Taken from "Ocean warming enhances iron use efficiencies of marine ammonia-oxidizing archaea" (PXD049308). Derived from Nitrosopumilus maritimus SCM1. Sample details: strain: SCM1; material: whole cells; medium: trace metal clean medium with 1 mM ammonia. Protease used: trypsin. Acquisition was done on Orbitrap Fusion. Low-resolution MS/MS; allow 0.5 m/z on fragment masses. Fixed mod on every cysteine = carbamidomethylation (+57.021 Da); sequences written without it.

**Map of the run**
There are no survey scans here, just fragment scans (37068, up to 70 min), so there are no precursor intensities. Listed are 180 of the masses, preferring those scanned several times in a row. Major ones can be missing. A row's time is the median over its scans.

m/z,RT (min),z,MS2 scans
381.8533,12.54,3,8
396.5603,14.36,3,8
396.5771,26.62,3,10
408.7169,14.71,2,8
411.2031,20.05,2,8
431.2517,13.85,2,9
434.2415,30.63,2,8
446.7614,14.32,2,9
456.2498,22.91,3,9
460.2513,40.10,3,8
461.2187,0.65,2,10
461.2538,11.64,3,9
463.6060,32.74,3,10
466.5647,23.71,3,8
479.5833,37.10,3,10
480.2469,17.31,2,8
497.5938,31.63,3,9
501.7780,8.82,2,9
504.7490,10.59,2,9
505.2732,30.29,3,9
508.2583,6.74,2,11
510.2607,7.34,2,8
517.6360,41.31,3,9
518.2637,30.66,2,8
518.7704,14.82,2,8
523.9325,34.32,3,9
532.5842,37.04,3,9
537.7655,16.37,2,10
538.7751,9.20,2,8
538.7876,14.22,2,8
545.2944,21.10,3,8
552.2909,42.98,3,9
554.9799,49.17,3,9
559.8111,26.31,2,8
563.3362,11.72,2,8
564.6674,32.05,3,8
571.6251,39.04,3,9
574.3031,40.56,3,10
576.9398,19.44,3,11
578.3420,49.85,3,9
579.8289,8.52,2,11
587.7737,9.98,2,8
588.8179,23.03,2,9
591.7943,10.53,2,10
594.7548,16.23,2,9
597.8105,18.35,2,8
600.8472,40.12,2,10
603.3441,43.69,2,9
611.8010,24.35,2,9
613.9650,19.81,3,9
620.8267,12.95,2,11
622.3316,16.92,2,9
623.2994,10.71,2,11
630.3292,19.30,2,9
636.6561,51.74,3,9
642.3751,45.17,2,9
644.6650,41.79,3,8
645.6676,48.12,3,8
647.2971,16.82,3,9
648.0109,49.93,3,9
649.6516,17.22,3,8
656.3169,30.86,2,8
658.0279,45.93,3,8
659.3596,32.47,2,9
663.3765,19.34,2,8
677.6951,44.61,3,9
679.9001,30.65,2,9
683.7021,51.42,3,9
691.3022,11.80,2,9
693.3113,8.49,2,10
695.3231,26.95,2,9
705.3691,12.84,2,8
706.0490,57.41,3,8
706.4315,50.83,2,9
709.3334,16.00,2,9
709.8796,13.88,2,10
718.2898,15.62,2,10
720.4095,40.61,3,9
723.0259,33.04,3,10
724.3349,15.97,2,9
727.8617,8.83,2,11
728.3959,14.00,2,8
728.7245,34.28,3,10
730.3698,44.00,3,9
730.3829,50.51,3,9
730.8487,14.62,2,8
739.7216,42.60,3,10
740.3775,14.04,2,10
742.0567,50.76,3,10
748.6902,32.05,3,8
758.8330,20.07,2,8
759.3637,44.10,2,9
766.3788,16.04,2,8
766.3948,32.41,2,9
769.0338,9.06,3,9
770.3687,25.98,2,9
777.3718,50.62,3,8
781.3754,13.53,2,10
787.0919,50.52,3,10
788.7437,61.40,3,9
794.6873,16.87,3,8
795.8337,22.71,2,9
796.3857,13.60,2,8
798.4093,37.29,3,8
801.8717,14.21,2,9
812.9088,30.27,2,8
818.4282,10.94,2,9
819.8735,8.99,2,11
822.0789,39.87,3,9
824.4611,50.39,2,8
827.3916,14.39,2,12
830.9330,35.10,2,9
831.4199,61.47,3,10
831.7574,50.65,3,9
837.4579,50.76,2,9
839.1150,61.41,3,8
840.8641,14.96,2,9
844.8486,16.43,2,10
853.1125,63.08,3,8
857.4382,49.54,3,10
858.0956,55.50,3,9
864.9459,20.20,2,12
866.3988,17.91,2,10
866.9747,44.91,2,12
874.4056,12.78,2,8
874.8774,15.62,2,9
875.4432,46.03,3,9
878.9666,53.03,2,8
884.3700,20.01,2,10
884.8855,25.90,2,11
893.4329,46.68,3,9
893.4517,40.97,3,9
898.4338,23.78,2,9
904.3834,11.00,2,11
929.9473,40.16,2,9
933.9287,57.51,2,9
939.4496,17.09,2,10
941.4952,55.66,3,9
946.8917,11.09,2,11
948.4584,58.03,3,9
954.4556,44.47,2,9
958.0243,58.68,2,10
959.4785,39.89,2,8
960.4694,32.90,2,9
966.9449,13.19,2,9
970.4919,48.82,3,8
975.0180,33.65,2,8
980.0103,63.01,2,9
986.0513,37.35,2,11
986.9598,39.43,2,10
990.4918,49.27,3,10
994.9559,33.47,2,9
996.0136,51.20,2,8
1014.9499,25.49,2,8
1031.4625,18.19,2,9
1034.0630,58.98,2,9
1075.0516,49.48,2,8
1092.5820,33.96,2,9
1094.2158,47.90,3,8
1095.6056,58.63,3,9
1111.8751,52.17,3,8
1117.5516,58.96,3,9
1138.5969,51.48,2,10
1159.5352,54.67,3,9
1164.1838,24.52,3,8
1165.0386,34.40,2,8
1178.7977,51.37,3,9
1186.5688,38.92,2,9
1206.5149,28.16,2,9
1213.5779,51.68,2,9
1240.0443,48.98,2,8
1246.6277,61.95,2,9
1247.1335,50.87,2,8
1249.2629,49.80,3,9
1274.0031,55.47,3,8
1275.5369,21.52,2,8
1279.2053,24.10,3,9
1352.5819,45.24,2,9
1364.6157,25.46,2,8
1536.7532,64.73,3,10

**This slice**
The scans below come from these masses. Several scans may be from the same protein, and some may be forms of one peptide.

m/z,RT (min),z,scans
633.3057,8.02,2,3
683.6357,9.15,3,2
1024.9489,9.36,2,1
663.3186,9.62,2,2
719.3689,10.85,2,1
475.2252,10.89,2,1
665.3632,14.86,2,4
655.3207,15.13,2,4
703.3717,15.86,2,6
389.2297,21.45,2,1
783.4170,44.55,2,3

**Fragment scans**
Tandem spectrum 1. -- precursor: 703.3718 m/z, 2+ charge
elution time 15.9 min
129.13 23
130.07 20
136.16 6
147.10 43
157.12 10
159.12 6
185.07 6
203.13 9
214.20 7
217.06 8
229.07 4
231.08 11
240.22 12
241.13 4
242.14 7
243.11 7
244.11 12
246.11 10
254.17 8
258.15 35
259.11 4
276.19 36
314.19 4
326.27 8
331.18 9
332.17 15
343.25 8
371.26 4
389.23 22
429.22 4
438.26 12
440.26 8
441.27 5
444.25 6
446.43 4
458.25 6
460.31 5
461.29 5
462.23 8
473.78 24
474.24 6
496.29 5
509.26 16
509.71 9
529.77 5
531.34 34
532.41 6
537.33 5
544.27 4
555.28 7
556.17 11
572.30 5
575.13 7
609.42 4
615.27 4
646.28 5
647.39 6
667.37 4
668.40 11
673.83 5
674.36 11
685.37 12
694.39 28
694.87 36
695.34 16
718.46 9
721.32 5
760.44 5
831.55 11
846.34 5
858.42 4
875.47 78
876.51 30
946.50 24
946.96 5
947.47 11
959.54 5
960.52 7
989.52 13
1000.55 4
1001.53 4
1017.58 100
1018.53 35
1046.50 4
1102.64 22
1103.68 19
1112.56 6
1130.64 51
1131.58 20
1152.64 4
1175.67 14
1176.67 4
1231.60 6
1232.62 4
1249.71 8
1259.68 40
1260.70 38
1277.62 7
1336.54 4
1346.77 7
Putative peptide: RPEITYDAALEK (prob. 99%)
Protein: Uncharacterized protein (Nmar_1020, A9A3I4)
Identified fragments: 129.13: a1 or y1-18, 136.16: immonium Y, 147.10: y1, 254.17: b2, 258.15: y2-18, 276.19: y2, 371.26: y3-18, 389.23: y3, 438.26: b7^2+, 460.31: y4, 473.78: b8^2+, 496.29: b4, 509.26: b9^2+, 531.34: y5, 532.41: y5 13C, 646.28: y6, 694.39: parent-18^2+, 760.44: b6, 858.42: b7-17, 875.47: b7, 876.51: b7 13C, 946.50: b8, 989.52: a9, 1000.55: b9-17, 1017.58: b9, 1018.53: b9 13C, 1102.64: a10, 1112.56: b10-18, 1130.64: b10, 1131.58: b10 13C, 1152.64: y10, 1249.71: y11, 1259.68: b11, 1260.70: b11 13C

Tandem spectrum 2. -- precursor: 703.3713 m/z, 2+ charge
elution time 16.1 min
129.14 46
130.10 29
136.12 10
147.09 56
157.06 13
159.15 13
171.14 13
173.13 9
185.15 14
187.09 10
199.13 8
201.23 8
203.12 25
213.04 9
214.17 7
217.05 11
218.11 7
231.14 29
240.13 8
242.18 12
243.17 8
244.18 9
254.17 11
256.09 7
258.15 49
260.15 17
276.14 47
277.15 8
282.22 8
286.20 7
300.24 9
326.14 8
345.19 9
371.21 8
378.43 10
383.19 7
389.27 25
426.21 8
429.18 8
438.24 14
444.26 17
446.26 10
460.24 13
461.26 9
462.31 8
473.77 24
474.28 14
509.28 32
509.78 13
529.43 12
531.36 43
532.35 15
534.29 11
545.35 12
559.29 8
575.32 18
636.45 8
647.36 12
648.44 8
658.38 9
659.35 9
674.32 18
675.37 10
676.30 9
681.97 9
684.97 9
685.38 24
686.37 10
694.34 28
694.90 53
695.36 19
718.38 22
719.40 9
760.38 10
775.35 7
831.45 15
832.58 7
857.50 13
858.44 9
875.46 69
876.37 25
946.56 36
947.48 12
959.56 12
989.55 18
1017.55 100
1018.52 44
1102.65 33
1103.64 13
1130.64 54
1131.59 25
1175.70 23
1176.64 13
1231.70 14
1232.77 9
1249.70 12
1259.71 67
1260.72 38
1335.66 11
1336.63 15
The same precursor as scan 1 and at about the same time. Recurring here: scan 1's b10, b11, y1, y2, y3, y4, y5 and y11.
Putative peptide: RPEITYDAALEK (prob. 99%)
Protein: Uncharacterized protein (Nmar_1020, A9A3I4)
Identified fragments: 129.14: a1, 136.12: immonium Y, 147.09: y1, 254.17: b2, 258.15: y2-18, 276.14: y2, 371.21: y3-18, 383.19: b3, 389.27: y3, 460.24: y4, 509.28: b9^2+, 531.36: y5, 532.35: y5 13C, 694.34: parent-18^2+, 760.38: b6, 857.50: b7-18, 875.46: b7, 876.37: b7 13C, 946.56: b8, 947.48: b8 13C, 989.55: a9, 1017.55: b9, 1018.52: b9 13C, 1130.64: b10, 1131.59: b10 13C, 1231.70: y11-18 or a11, 1249.70: y11, 1259.71: b11, 1260.72: b11 13C

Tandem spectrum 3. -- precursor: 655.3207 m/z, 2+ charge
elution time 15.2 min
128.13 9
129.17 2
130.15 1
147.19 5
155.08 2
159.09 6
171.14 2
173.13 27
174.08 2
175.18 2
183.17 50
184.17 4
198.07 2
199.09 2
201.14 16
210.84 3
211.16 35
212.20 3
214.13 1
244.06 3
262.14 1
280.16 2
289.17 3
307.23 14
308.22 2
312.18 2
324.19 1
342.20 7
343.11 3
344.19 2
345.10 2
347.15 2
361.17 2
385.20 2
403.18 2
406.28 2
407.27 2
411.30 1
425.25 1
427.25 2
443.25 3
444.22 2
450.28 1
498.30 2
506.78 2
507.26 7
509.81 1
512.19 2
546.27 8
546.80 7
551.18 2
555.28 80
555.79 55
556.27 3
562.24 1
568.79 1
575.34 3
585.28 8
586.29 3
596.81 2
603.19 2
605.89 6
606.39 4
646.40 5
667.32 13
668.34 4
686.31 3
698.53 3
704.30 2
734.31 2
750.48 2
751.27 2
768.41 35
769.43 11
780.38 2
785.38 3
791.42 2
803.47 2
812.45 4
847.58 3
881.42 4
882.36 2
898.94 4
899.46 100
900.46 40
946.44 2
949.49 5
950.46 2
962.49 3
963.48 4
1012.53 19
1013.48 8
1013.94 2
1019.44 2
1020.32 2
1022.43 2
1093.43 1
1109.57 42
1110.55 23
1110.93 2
Putative peptide: VTPIMTCTVCK (prob. 99%)
Protein: Large ribosomal subunit protein eL42 (rpl44e, A9A5Z7)
Identified fragments: 147.19: y1, 173.13: a2, 183.17: b2-18, 201.14: b2, 289.17: y2-18, 307.23: y2, 406.28: y3, 507.26: y4, 546.27: y9-18^2+, 555.28: y9^2+, 605.89: y10^2+, 646.40: parent-18^2+, 667.32: y5, 668.34: y5 13C, 768.41: y6, 769.43: y6 13C, 785.38: b7-18, 803.47: b7, 881.42: y7-18, 899.46: y7, 900.46: y7 13C, 1012.53: y8, 1013.48: y8 13C, 1109.57: y9, 1110.55: y9 13C

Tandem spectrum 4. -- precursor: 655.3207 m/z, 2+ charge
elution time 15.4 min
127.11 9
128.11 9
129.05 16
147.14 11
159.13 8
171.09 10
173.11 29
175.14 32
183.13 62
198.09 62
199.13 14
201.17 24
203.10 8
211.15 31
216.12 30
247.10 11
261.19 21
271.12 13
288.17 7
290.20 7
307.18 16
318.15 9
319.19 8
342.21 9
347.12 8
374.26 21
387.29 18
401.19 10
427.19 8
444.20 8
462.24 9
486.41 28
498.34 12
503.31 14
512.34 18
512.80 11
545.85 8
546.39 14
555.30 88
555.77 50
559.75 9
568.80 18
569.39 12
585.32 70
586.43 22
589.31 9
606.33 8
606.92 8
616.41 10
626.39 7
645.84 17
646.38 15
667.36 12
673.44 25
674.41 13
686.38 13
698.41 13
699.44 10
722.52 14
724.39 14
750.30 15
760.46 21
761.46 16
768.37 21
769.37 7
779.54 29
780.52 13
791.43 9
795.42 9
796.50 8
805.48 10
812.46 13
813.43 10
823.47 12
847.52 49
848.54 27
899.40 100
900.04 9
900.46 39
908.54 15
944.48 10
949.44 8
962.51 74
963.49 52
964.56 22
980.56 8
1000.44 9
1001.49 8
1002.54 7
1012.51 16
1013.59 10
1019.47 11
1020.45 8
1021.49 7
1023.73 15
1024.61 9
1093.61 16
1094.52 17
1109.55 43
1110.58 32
Same precursor as scan 3 and at about the same time. Shared peaks include that scan's y1, y2, y5, y6, y7, y8, y9 and y9^2+.
Putative peptide: VTPIMTCTVCK (prob. 99%)
Protein: Large ribosomal subunit protein eL42 (rpl44e, A9A5Z7)
Identified fragments: 129.05: y1-18, 147.14: y1, 173.11: a2, 183.13: b2-18, 201.17: b2, 290.20: y2-17, 307.18: y2, 555.30: y9^2+, 626.39: b6-17, 646.38: parent-18^2+, 667.36: y5, 768.37: y6, 769.37: y6 13C, 899.40: y7, 1012.51: y8, 1013.59: y8 13C, 1109.55: y9, 1110.58: y9 13C

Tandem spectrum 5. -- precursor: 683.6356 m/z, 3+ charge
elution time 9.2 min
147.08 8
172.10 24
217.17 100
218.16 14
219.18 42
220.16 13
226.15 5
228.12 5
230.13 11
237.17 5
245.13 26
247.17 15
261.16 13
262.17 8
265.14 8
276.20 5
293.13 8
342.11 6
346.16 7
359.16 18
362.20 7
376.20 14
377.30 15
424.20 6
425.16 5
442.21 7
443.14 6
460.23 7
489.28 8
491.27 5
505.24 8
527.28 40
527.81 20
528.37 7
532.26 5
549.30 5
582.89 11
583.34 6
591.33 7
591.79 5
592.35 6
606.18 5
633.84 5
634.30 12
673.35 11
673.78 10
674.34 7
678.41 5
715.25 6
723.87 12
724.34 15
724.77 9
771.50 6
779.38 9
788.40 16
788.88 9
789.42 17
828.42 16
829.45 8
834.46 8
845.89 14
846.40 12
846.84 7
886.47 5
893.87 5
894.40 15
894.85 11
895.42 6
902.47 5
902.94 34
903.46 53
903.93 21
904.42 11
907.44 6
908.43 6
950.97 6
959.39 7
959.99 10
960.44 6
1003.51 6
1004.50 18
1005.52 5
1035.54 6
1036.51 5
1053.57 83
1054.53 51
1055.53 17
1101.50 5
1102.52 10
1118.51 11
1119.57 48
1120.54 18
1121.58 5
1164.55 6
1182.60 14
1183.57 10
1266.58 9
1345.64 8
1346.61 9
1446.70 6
Putative peptide: MLNDETYEPQGHEQTEK (prob. 99%)
Protein: Alba, DNA/RNA-binding protein (Nmar_0933, A9A2B8)
Identified fragments: 147.08: y1, 217.17: a2, 245.13: b2, 276.20: y2, 342.11: b3-17, 359.16: b3, 377.30: y3, 505.24: y4, 527.28: y9^2+, 582.89: y10-18^2+, 591.79: y10^2+, 634.30: y5, 673.35: y11^2+, 723.87: y12^2+, 771.50: y6, 779.38: y13-18^2+, 788.40: y13^2+, 828.42: y7, 829.45: y7 13C, 845.89: y14^2+, 893.87: y15-18^2+, 902.94: y15^2+, 959.39: y16^2+, 1035.54: y9-18, 1053.57: y9, 1054.53: y9 13C, 1164.55: y10-18, 1182.60: y10, 1183.57: y10 13C, 1345.64: y11, 1346.61: y11 13C, 1446.70: y12

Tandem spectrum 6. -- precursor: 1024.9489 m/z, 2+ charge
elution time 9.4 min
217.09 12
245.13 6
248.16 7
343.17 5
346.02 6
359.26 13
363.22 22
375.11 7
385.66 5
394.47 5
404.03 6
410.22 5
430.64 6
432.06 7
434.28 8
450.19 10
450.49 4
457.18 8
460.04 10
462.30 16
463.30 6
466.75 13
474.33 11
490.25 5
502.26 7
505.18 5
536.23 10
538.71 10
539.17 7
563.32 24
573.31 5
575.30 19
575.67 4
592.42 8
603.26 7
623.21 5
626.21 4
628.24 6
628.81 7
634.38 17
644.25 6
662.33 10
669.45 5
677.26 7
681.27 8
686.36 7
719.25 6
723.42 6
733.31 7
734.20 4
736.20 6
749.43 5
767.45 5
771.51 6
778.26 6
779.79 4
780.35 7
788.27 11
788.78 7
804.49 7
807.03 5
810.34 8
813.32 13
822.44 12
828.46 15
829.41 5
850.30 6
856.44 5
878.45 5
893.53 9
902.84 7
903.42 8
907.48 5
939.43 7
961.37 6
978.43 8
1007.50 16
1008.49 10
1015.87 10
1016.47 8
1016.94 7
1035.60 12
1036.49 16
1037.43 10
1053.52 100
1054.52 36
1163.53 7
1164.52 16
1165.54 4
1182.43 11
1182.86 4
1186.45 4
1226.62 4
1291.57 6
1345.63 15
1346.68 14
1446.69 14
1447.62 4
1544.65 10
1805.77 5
Same neutral mass as scan 5, at another charge and at about the same time. Recurring here: scan 5's y4, y5, y6, y7, y9, y11, y12 and y13^2+.
Putative peptide: MLNDETYEPQGHEQTEK (prob. 99%)
Protein: Alba, DNA/RNA-binding protein (Nmar_0933, A9A2B8)
Identified fragments: 217.09: a2, 245.13: b2, 359.26: b3, 457.18: b4-17, 474.33: b4, 505.18: y4, 575.30: a5, 603.26: b5, 634.38: y5, 686.36: b6-18, 771.51: y6, 788.27: y13^2+, 810.34: y7-18, 828.46: y7, 829.41: y7 13C, 850.30: b7-17, 939.43: y8-17, 978.43: b8-18, 1015.87: parent-18^2+, 1035.60: y9-18, 1036.49: y9-17, 1037.43: y9-17 13C, 1053.52: y9, 1054.52: y9 13C, 1164.52: y10-18, 1345.63: y11, 1346.68: y11 13C, 1446.69: y12, 1447.62: y12 13C, 1544.65: b13

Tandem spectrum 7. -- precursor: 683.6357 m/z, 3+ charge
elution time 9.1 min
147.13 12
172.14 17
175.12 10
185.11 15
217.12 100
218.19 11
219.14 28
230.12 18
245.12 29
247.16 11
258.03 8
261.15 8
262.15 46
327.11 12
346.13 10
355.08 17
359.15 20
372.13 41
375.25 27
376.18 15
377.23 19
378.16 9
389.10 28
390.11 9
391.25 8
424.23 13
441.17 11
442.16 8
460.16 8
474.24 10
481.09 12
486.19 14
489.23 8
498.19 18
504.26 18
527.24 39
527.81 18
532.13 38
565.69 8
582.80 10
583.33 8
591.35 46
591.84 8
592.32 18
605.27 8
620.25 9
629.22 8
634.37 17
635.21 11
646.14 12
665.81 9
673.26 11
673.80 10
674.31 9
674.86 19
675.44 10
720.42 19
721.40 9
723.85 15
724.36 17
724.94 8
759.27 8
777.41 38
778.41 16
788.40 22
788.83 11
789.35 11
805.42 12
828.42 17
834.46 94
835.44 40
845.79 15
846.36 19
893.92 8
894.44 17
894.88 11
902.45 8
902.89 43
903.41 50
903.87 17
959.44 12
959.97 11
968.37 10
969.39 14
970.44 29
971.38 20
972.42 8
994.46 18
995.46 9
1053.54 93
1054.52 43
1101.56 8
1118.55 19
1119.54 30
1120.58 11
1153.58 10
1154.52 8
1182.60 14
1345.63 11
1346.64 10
Same precursor as scan 5 and at about the same time. The peaks in common include that scan's y10^2+, y11, y11^2+, y12^2+, y13^2+, y14^2+, y15^2+ and y16^2+.
Putative peptide: MLNDETYEPQGHEQTEK (prob. 99%)
Protein: Alba, DNA/RNA-binding protein (Nmar_0933, A9A2B8)
Identified fragments: 147.13: y1, 217.12: a2, 245.12: b2, 359.15: b3, 377.23: y3, 474.24: b4, 527.24: y9^2+, 591.84: y10^2+, 634.37: y5, 673.26: y11^2+, 723.85: y12^2+, 788.40: y13^2+, 828.42: y7, 845.79: y14^2+, 893.92: y15-18^2+, 902.89: y15^2+, 959.44: y16^2+, 1053.54: y9, 1054.52: y9 13C, 1182.60: y10, 1345.63: y11, 1346.64: y11 13C

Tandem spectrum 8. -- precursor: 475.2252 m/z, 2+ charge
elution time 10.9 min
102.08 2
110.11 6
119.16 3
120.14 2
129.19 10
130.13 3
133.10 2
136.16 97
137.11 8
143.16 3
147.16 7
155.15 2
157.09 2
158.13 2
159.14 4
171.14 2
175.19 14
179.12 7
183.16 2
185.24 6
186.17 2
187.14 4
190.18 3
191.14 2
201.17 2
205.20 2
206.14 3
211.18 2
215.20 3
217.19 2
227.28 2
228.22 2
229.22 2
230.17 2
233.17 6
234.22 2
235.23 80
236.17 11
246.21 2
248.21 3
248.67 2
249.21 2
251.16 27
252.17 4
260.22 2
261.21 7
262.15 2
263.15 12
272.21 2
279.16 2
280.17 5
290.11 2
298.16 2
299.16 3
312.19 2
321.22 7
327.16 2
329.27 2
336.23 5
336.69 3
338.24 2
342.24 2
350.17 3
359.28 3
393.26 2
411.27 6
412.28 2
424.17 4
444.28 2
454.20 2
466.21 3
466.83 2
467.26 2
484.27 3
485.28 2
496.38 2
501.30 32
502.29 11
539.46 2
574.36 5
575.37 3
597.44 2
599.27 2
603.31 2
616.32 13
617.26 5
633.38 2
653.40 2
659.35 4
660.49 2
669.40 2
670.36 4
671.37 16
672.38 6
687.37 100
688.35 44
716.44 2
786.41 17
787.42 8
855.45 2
Putative peptide: YVADYYR (prob. 99%)
Protein: Uncharacterized protein (Nmar_1020, A9A3I4)
Identified fragments: 175.19: y1, 235.23: a2, 263.15: b2, 321.22: y2-17, 338.24: y2, 484.27: y3-17, 501.30: y3, 502.29: y3 13C, 599.27: y4-17, 616.32: y4, 617.26: y4 13C, 670.36: y5-17, 687.37: y5, 688.35: y5 13C, 786.41: y6, 787.42: y6 13C

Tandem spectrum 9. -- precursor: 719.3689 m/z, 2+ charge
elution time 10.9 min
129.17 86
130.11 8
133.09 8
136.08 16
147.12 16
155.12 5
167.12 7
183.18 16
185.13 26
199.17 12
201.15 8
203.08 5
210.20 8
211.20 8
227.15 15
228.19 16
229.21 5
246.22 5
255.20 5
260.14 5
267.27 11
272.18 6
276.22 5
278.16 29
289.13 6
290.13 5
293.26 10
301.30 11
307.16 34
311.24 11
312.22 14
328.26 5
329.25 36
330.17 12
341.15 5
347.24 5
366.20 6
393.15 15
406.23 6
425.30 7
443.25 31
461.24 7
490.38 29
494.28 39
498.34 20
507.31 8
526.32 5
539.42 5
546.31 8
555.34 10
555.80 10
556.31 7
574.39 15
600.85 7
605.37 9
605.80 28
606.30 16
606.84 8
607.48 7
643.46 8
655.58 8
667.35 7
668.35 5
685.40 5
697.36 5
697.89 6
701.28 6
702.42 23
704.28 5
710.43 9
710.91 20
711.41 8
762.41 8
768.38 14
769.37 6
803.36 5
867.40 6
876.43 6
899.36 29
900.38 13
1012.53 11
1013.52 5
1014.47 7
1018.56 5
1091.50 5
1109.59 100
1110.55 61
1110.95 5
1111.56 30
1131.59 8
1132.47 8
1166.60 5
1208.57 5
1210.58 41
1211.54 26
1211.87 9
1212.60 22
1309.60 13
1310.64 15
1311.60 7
Against scan 3, the neutral mass is about 128.10 Da heavier. Shared peaks include that scan's y4, y5, y6, y7, y8, y9, y9^2+ and y10^2+. Moved by the same mass: that scan's b2 to 329.25 (b3 here).
Putative peptide: KVTPIMTCTVCK (prob. 99%)
Protein: Large ribosomal subunit protein eL42 (rpl44e, A9A5Z7)
Identified fragments: 129.17: y1-18, 147.12: y1, 210.20: b2-18, 211.20: b2-17, 228.19: b2, 289.13: y2-18, 301.30: a3, 307.16: y2, 311.24: b3-18, 312.22: b3-17, 329.25: b3, 406.23: y3, 507.31: y4, 539.42: b5, 546.31: y9-18^2+, 555.34: y9^2+, 605.80: y10^2+, 667.35: y5, 710.43: parent-18^2+, 768.38: y6, 769.37: y6 13C, 899.36: y7, 900.38: y7 13C, 1012.53: y8, 1013.52: y8 13C, 1014.47: b9-18, 1091.50: y9-18, 1109.59: y9, 1110.55: y9 13C, 1131.59: b10, 1132.47: b10 13C, 1210.58: y10, 1211.54: y10 13C, 1309.60: y11

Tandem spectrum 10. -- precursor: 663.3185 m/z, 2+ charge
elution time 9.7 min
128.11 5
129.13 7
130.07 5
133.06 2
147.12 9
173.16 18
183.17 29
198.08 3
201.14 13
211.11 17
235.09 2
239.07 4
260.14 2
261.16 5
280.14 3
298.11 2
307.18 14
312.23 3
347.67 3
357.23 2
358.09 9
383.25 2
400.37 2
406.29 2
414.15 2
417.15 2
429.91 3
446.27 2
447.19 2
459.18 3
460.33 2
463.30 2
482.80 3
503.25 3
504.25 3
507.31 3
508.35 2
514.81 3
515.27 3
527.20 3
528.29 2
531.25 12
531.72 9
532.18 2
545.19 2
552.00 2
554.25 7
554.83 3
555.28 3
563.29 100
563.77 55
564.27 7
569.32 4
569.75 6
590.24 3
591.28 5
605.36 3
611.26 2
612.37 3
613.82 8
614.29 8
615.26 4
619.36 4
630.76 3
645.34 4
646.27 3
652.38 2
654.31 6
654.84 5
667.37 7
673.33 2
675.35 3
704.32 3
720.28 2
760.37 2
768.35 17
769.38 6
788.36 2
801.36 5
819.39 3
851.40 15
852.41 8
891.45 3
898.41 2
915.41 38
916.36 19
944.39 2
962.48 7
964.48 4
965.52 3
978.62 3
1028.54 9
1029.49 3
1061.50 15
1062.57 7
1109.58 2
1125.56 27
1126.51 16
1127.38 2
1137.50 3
Relative to scan 3, the neutral mass is about 16.00 Da heavier. Recurring here: scan 3's b2, y1, y2, y3, y4, y5 and y6. Moved by the same mass, divided by the ion's charge: scan 3's b7 to 819.39, y7 to 915.41, y8 to 1028.54, y9 to 1125.56, y9^2+ to 563.29.
Putative peptide: VTPIM(+15.99)TCTVCK (prob. 99%)
Protein: Large ribosomal subunit protein eL42 (rpl44e, A9A5Z7)
Identified fragments: 129.13: y1-18, 147.12: y1, 173.16: a2, 183.17: b2-18, 201.14: b2, 280.14: b3-18, 298.11: b3, 307.18: y2, 383.25: a4, 406.29: y3, 507.31: y4, 563.29: y9^2+, 667.37: y5, 768.35: y6, 769.38: y6 13C, 801.36: b7-18, 819.39: b7, 898.41: y7-17, 915.41: y7, 916.36: y7 13C, 1028.54: y8, 1029.49: y8 13C, 1125.56: y9, 1126.51: y9 13C

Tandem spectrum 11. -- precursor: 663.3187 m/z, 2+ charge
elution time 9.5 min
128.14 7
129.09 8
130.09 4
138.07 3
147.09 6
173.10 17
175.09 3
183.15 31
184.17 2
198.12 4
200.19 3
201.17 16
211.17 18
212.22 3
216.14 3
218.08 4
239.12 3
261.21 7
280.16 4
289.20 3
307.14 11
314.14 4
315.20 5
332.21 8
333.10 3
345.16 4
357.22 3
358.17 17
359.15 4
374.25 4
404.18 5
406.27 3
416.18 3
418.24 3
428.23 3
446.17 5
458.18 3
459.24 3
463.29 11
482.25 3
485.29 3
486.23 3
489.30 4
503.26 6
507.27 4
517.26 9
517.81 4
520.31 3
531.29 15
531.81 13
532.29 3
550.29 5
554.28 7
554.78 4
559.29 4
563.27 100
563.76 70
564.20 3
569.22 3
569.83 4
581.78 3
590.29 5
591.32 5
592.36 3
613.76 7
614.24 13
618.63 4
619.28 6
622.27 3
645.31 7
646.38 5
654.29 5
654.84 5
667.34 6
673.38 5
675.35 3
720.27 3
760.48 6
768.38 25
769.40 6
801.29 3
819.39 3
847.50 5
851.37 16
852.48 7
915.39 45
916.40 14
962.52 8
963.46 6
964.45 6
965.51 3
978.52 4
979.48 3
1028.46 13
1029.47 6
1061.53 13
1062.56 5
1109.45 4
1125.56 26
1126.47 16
Same precursor as scan 10 and at about the same time. Recurring here: that scan's y3, y4, y5, y6, y7, y8, y9 and y9^2+.
Putative peptide: VTPIM(+15.99)TCTVCK (prob. 99%)
Protein: Large ribosomal subunit protein eL42 (rpl44e, A9A5Z7)
Identified fragments: 129.09: y1-18, 147.09: y1, 173.10: a2, 183.15: b2-18, 201.17: b2, 280.16: b3-18, 289.20: y2-18, 307.14: y2, 406.27: y3, 489.30: y4-18, 507.27: y4, 563.27: y9^2+, 614.24: y10^2+, 667.34: y5, 768.38: y6, 769.40: y6 13C, 819.39: b7, 915.39: y7, 916.40: y7 13C, 1028.46: y8, 1029.47: y8 13C, 1125.56: y9, 1126.47: y9 13C

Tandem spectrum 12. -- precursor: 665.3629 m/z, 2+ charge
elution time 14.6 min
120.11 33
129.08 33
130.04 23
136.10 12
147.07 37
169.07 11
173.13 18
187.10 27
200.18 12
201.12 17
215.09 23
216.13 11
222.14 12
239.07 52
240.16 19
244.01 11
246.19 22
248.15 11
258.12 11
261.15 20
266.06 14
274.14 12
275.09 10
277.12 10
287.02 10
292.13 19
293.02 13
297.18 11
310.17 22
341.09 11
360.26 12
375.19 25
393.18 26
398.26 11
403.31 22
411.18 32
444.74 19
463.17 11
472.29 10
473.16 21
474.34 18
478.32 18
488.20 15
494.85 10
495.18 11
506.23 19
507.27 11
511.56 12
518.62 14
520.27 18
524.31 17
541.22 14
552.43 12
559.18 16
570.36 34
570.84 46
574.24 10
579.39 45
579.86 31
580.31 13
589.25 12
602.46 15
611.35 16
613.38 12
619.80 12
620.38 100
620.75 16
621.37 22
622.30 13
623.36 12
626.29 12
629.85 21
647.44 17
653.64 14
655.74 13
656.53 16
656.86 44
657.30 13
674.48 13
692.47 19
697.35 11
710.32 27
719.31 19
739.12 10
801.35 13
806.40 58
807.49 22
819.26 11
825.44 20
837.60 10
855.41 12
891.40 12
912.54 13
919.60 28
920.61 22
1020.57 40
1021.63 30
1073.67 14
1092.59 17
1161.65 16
Putative peptide: ATHTISVPYNVK (prob. 99%)
Protein: Uncharacterized protein (Nmar_1020, A9A3I4)
Identified fragments: 129.08: y1-18, 136.10: immonium Y, 147.07: y1, 173.13: b2, 246.19: y2, 292.13: b3-18, 310.17: b3, 360.26: y3, 393.18: b4-18, 411.18: b4, 506.23: b5-18 or y4-17, 524.31: b5, 579.39: y10^2+, 611.35: b6, 620.38: y5, 629.85: y11^2+, 656.53: parent-18^2+, 710.32: b7, 719.31: y6, 806.40: y7, 919.60: y8, 1020.57: y9, 1021.63: y9 13C

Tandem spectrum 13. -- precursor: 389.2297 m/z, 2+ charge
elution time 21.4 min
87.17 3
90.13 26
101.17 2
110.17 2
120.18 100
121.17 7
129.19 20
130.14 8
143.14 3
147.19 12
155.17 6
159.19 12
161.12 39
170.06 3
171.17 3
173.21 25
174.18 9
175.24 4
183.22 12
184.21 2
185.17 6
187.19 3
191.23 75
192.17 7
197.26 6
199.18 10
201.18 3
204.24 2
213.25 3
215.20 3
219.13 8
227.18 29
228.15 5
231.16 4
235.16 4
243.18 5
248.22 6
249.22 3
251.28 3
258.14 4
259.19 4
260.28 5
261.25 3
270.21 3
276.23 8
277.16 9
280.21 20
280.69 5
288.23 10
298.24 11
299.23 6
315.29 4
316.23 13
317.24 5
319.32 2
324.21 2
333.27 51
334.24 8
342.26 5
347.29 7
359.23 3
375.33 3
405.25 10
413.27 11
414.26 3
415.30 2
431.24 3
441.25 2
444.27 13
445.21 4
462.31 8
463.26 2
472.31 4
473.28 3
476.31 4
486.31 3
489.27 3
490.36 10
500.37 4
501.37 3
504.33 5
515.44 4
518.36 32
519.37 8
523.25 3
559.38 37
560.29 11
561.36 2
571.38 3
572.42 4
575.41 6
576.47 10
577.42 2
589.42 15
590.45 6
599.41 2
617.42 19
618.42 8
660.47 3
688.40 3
Putative peptide: KFELVAA (prob. 99%)
Protein: Large ribosomal subunit protein eL42 (rpl44e, A9A5Z7)
Identified fragments: 90.13: y1, 101.17: a1, 120.18: immonium F, 143.14: y2-18, 161.12: y2, 248.22: a2, 259.19: b2-17, 260.28: y3, 276.23: b2, 405.25: b3, 490.36: a4, 500.37: b4-18, 518.36: b4, 519.37: b4 13C, 589.42: a5, 599.41: b5-18, 617.42: b5, 618.42: b5 13C, 688.40: b6

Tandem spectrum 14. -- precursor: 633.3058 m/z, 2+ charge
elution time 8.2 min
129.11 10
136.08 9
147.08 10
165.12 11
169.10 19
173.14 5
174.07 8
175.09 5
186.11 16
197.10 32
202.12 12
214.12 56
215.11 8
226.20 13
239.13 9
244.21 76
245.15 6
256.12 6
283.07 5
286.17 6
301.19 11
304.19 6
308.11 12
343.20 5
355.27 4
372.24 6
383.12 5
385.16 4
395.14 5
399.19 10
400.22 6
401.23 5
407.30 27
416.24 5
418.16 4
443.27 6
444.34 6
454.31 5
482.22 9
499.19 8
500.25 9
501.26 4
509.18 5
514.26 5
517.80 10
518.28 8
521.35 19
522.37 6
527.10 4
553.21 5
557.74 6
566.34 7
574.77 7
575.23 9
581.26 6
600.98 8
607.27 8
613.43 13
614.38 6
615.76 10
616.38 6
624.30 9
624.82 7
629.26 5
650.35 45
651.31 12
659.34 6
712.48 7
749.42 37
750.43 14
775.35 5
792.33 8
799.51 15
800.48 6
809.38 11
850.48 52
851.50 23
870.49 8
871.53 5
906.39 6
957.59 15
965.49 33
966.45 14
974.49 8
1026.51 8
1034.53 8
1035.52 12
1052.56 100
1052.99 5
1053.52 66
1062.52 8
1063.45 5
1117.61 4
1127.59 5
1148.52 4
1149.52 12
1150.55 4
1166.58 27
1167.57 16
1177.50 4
Putative peptide: VNSDTVENYPK (prob. 99%)
Protein: Uncharacterized protein (Nmar_1020, A9A3I4)
Identified fragments: 129.11: y1-18, 136.08: immonium Y, 147.08: y1, 186.11: a2, 197.10: b2-17, 214.12: b2, 226.20: y2-18, 244.21: y2, 301.19: b3, 399.19: b4-17, 407.30: y3, 416.24: b4, 499.19: b5-18, 500.25: b5-17, 517.80: y9-18^2+, 521.35: y4, 522.37: y4 13C, 616.38: b6, 624.30: parent-18^2+, 650.35: y5, 651.31: y5 13C, 749.42: y6, 750.43: y6 13C, 850.48: y7, 851.50: y7 13C, 965.49: y8, 966.45: y8 13C, 1034.53: y9-18, 1035.52: y9-17, 1052.56: y9, 1148.52: y10-18, 1149.52: y10-17, 1150.55: y10-17 13C, 1166.58: y10, 1167.57: y10 13C

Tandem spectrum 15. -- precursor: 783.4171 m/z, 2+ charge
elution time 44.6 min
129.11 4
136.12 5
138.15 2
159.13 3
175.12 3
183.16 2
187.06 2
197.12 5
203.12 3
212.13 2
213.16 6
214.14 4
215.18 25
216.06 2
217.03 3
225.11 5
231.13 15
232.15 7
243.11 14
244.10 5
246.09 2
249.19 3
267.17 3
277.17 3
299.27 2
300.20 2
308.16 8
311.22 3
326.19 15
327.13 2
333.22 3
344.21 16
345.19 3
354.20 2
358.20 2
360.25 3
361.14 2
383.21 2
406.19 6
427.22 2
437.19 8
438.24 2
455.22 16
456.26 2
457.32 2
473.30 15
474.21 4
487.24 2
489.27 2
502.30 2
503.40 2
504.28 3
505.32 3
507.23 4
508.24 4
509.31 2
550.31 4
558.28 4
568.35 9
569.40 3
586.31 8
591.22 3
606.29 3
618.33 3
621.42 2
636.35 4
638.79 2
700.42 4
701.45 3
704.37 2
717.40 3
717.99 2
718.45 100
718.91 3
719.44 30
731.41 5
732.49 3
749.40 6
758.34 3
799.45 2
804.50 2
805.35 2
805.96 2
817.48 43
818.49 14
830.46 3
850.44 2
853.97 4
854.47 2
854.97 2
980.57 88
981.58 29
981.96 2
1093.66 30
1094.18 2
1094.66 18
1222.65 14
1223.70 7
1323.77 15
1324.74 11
Putative peptide: EITELYVPIFEGR (prob. 99%)
Protein: Uncharacterized protein (Nmar_1020, A9A3I4)
Identified fragments: 136.12: immonium Y, 175.12: y1, 215.18: a2 or y2-17, 225.11: b2-18, 232.15: y2, 243.11: b2, 326.19: b3-18, 344.21: b3, 455.22: b4-18, 473.30: b4, 474.21: b4 13C, 508.24: y4, 558.28: a5, 568.35: b5-18, 569.40: b5-18 13C, 586.31: b5, 621.42: y5, 700.42: y6-18, 718.45: y6, 718.91: y12^2+, 731.41: b6-18, 749.40: b6, 799.45: y7-18, 817.48: y7, 818.49: y7 13C, 830.46: b7-18, 980.57: y8, 981.58: y8 13C, 1093.66: y9, 1222.65: y10, 1223.70: y10 13C, 1323.77: y11, 1324.74: y11 13C

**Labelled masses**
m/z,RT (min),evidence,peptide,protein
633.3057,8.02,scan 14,VNSDTVENYPK,Uncharacterized protein (A9A3I4)
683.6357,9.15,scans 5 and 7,MLNDETYEPQGHEQTEK,"Alba, DNA/RNA-binding protein (A9A2B8)"
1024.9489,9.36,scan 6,MLNDETYEPQGHEQTEK,"Alba, DNA/RNA-binding protein (A9A2B8)"
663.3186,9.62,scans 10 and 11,VTPIM(+15.99)TCTVCK,rpl44e
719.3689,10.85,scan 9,KVTPIMTCTVCK,rpl44e
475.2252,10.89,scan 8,YVADYYR,Uncharacterized protein (A9A3I4)
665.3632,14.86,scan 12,ATHTISVPYNVK,Uncharacterized protein (A9A3I4)
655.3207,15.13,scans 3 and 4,VTPIMTCTVCK,rpl44e
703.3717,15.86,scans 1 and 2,RPEITYDAALEK,Uncharacterized protein (A9A3I4)
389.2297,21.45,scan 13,KFELVAA,rpl44e
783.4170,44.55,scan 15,EITELYVPIFEGR,Uncharacterized protein (A9A3I4)

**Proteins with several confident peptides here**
- Scans 1, 2, 8, 12, 14 and 15: 5 peptides of Uncharacterized protein (Nmar_1020, A9A3I4). These scans cover residues 64-70, 72-83, 144-154, 166-177 and 201-213 of its 234 residues.
- Scans 3, 4, 9, 10, 11 and 13: 3 peptides of Large ribosomal subunit protein eL42 (rpl44e, A9A5Z7). These scans cover residues 64-75 and 87-93 of its 93 residues.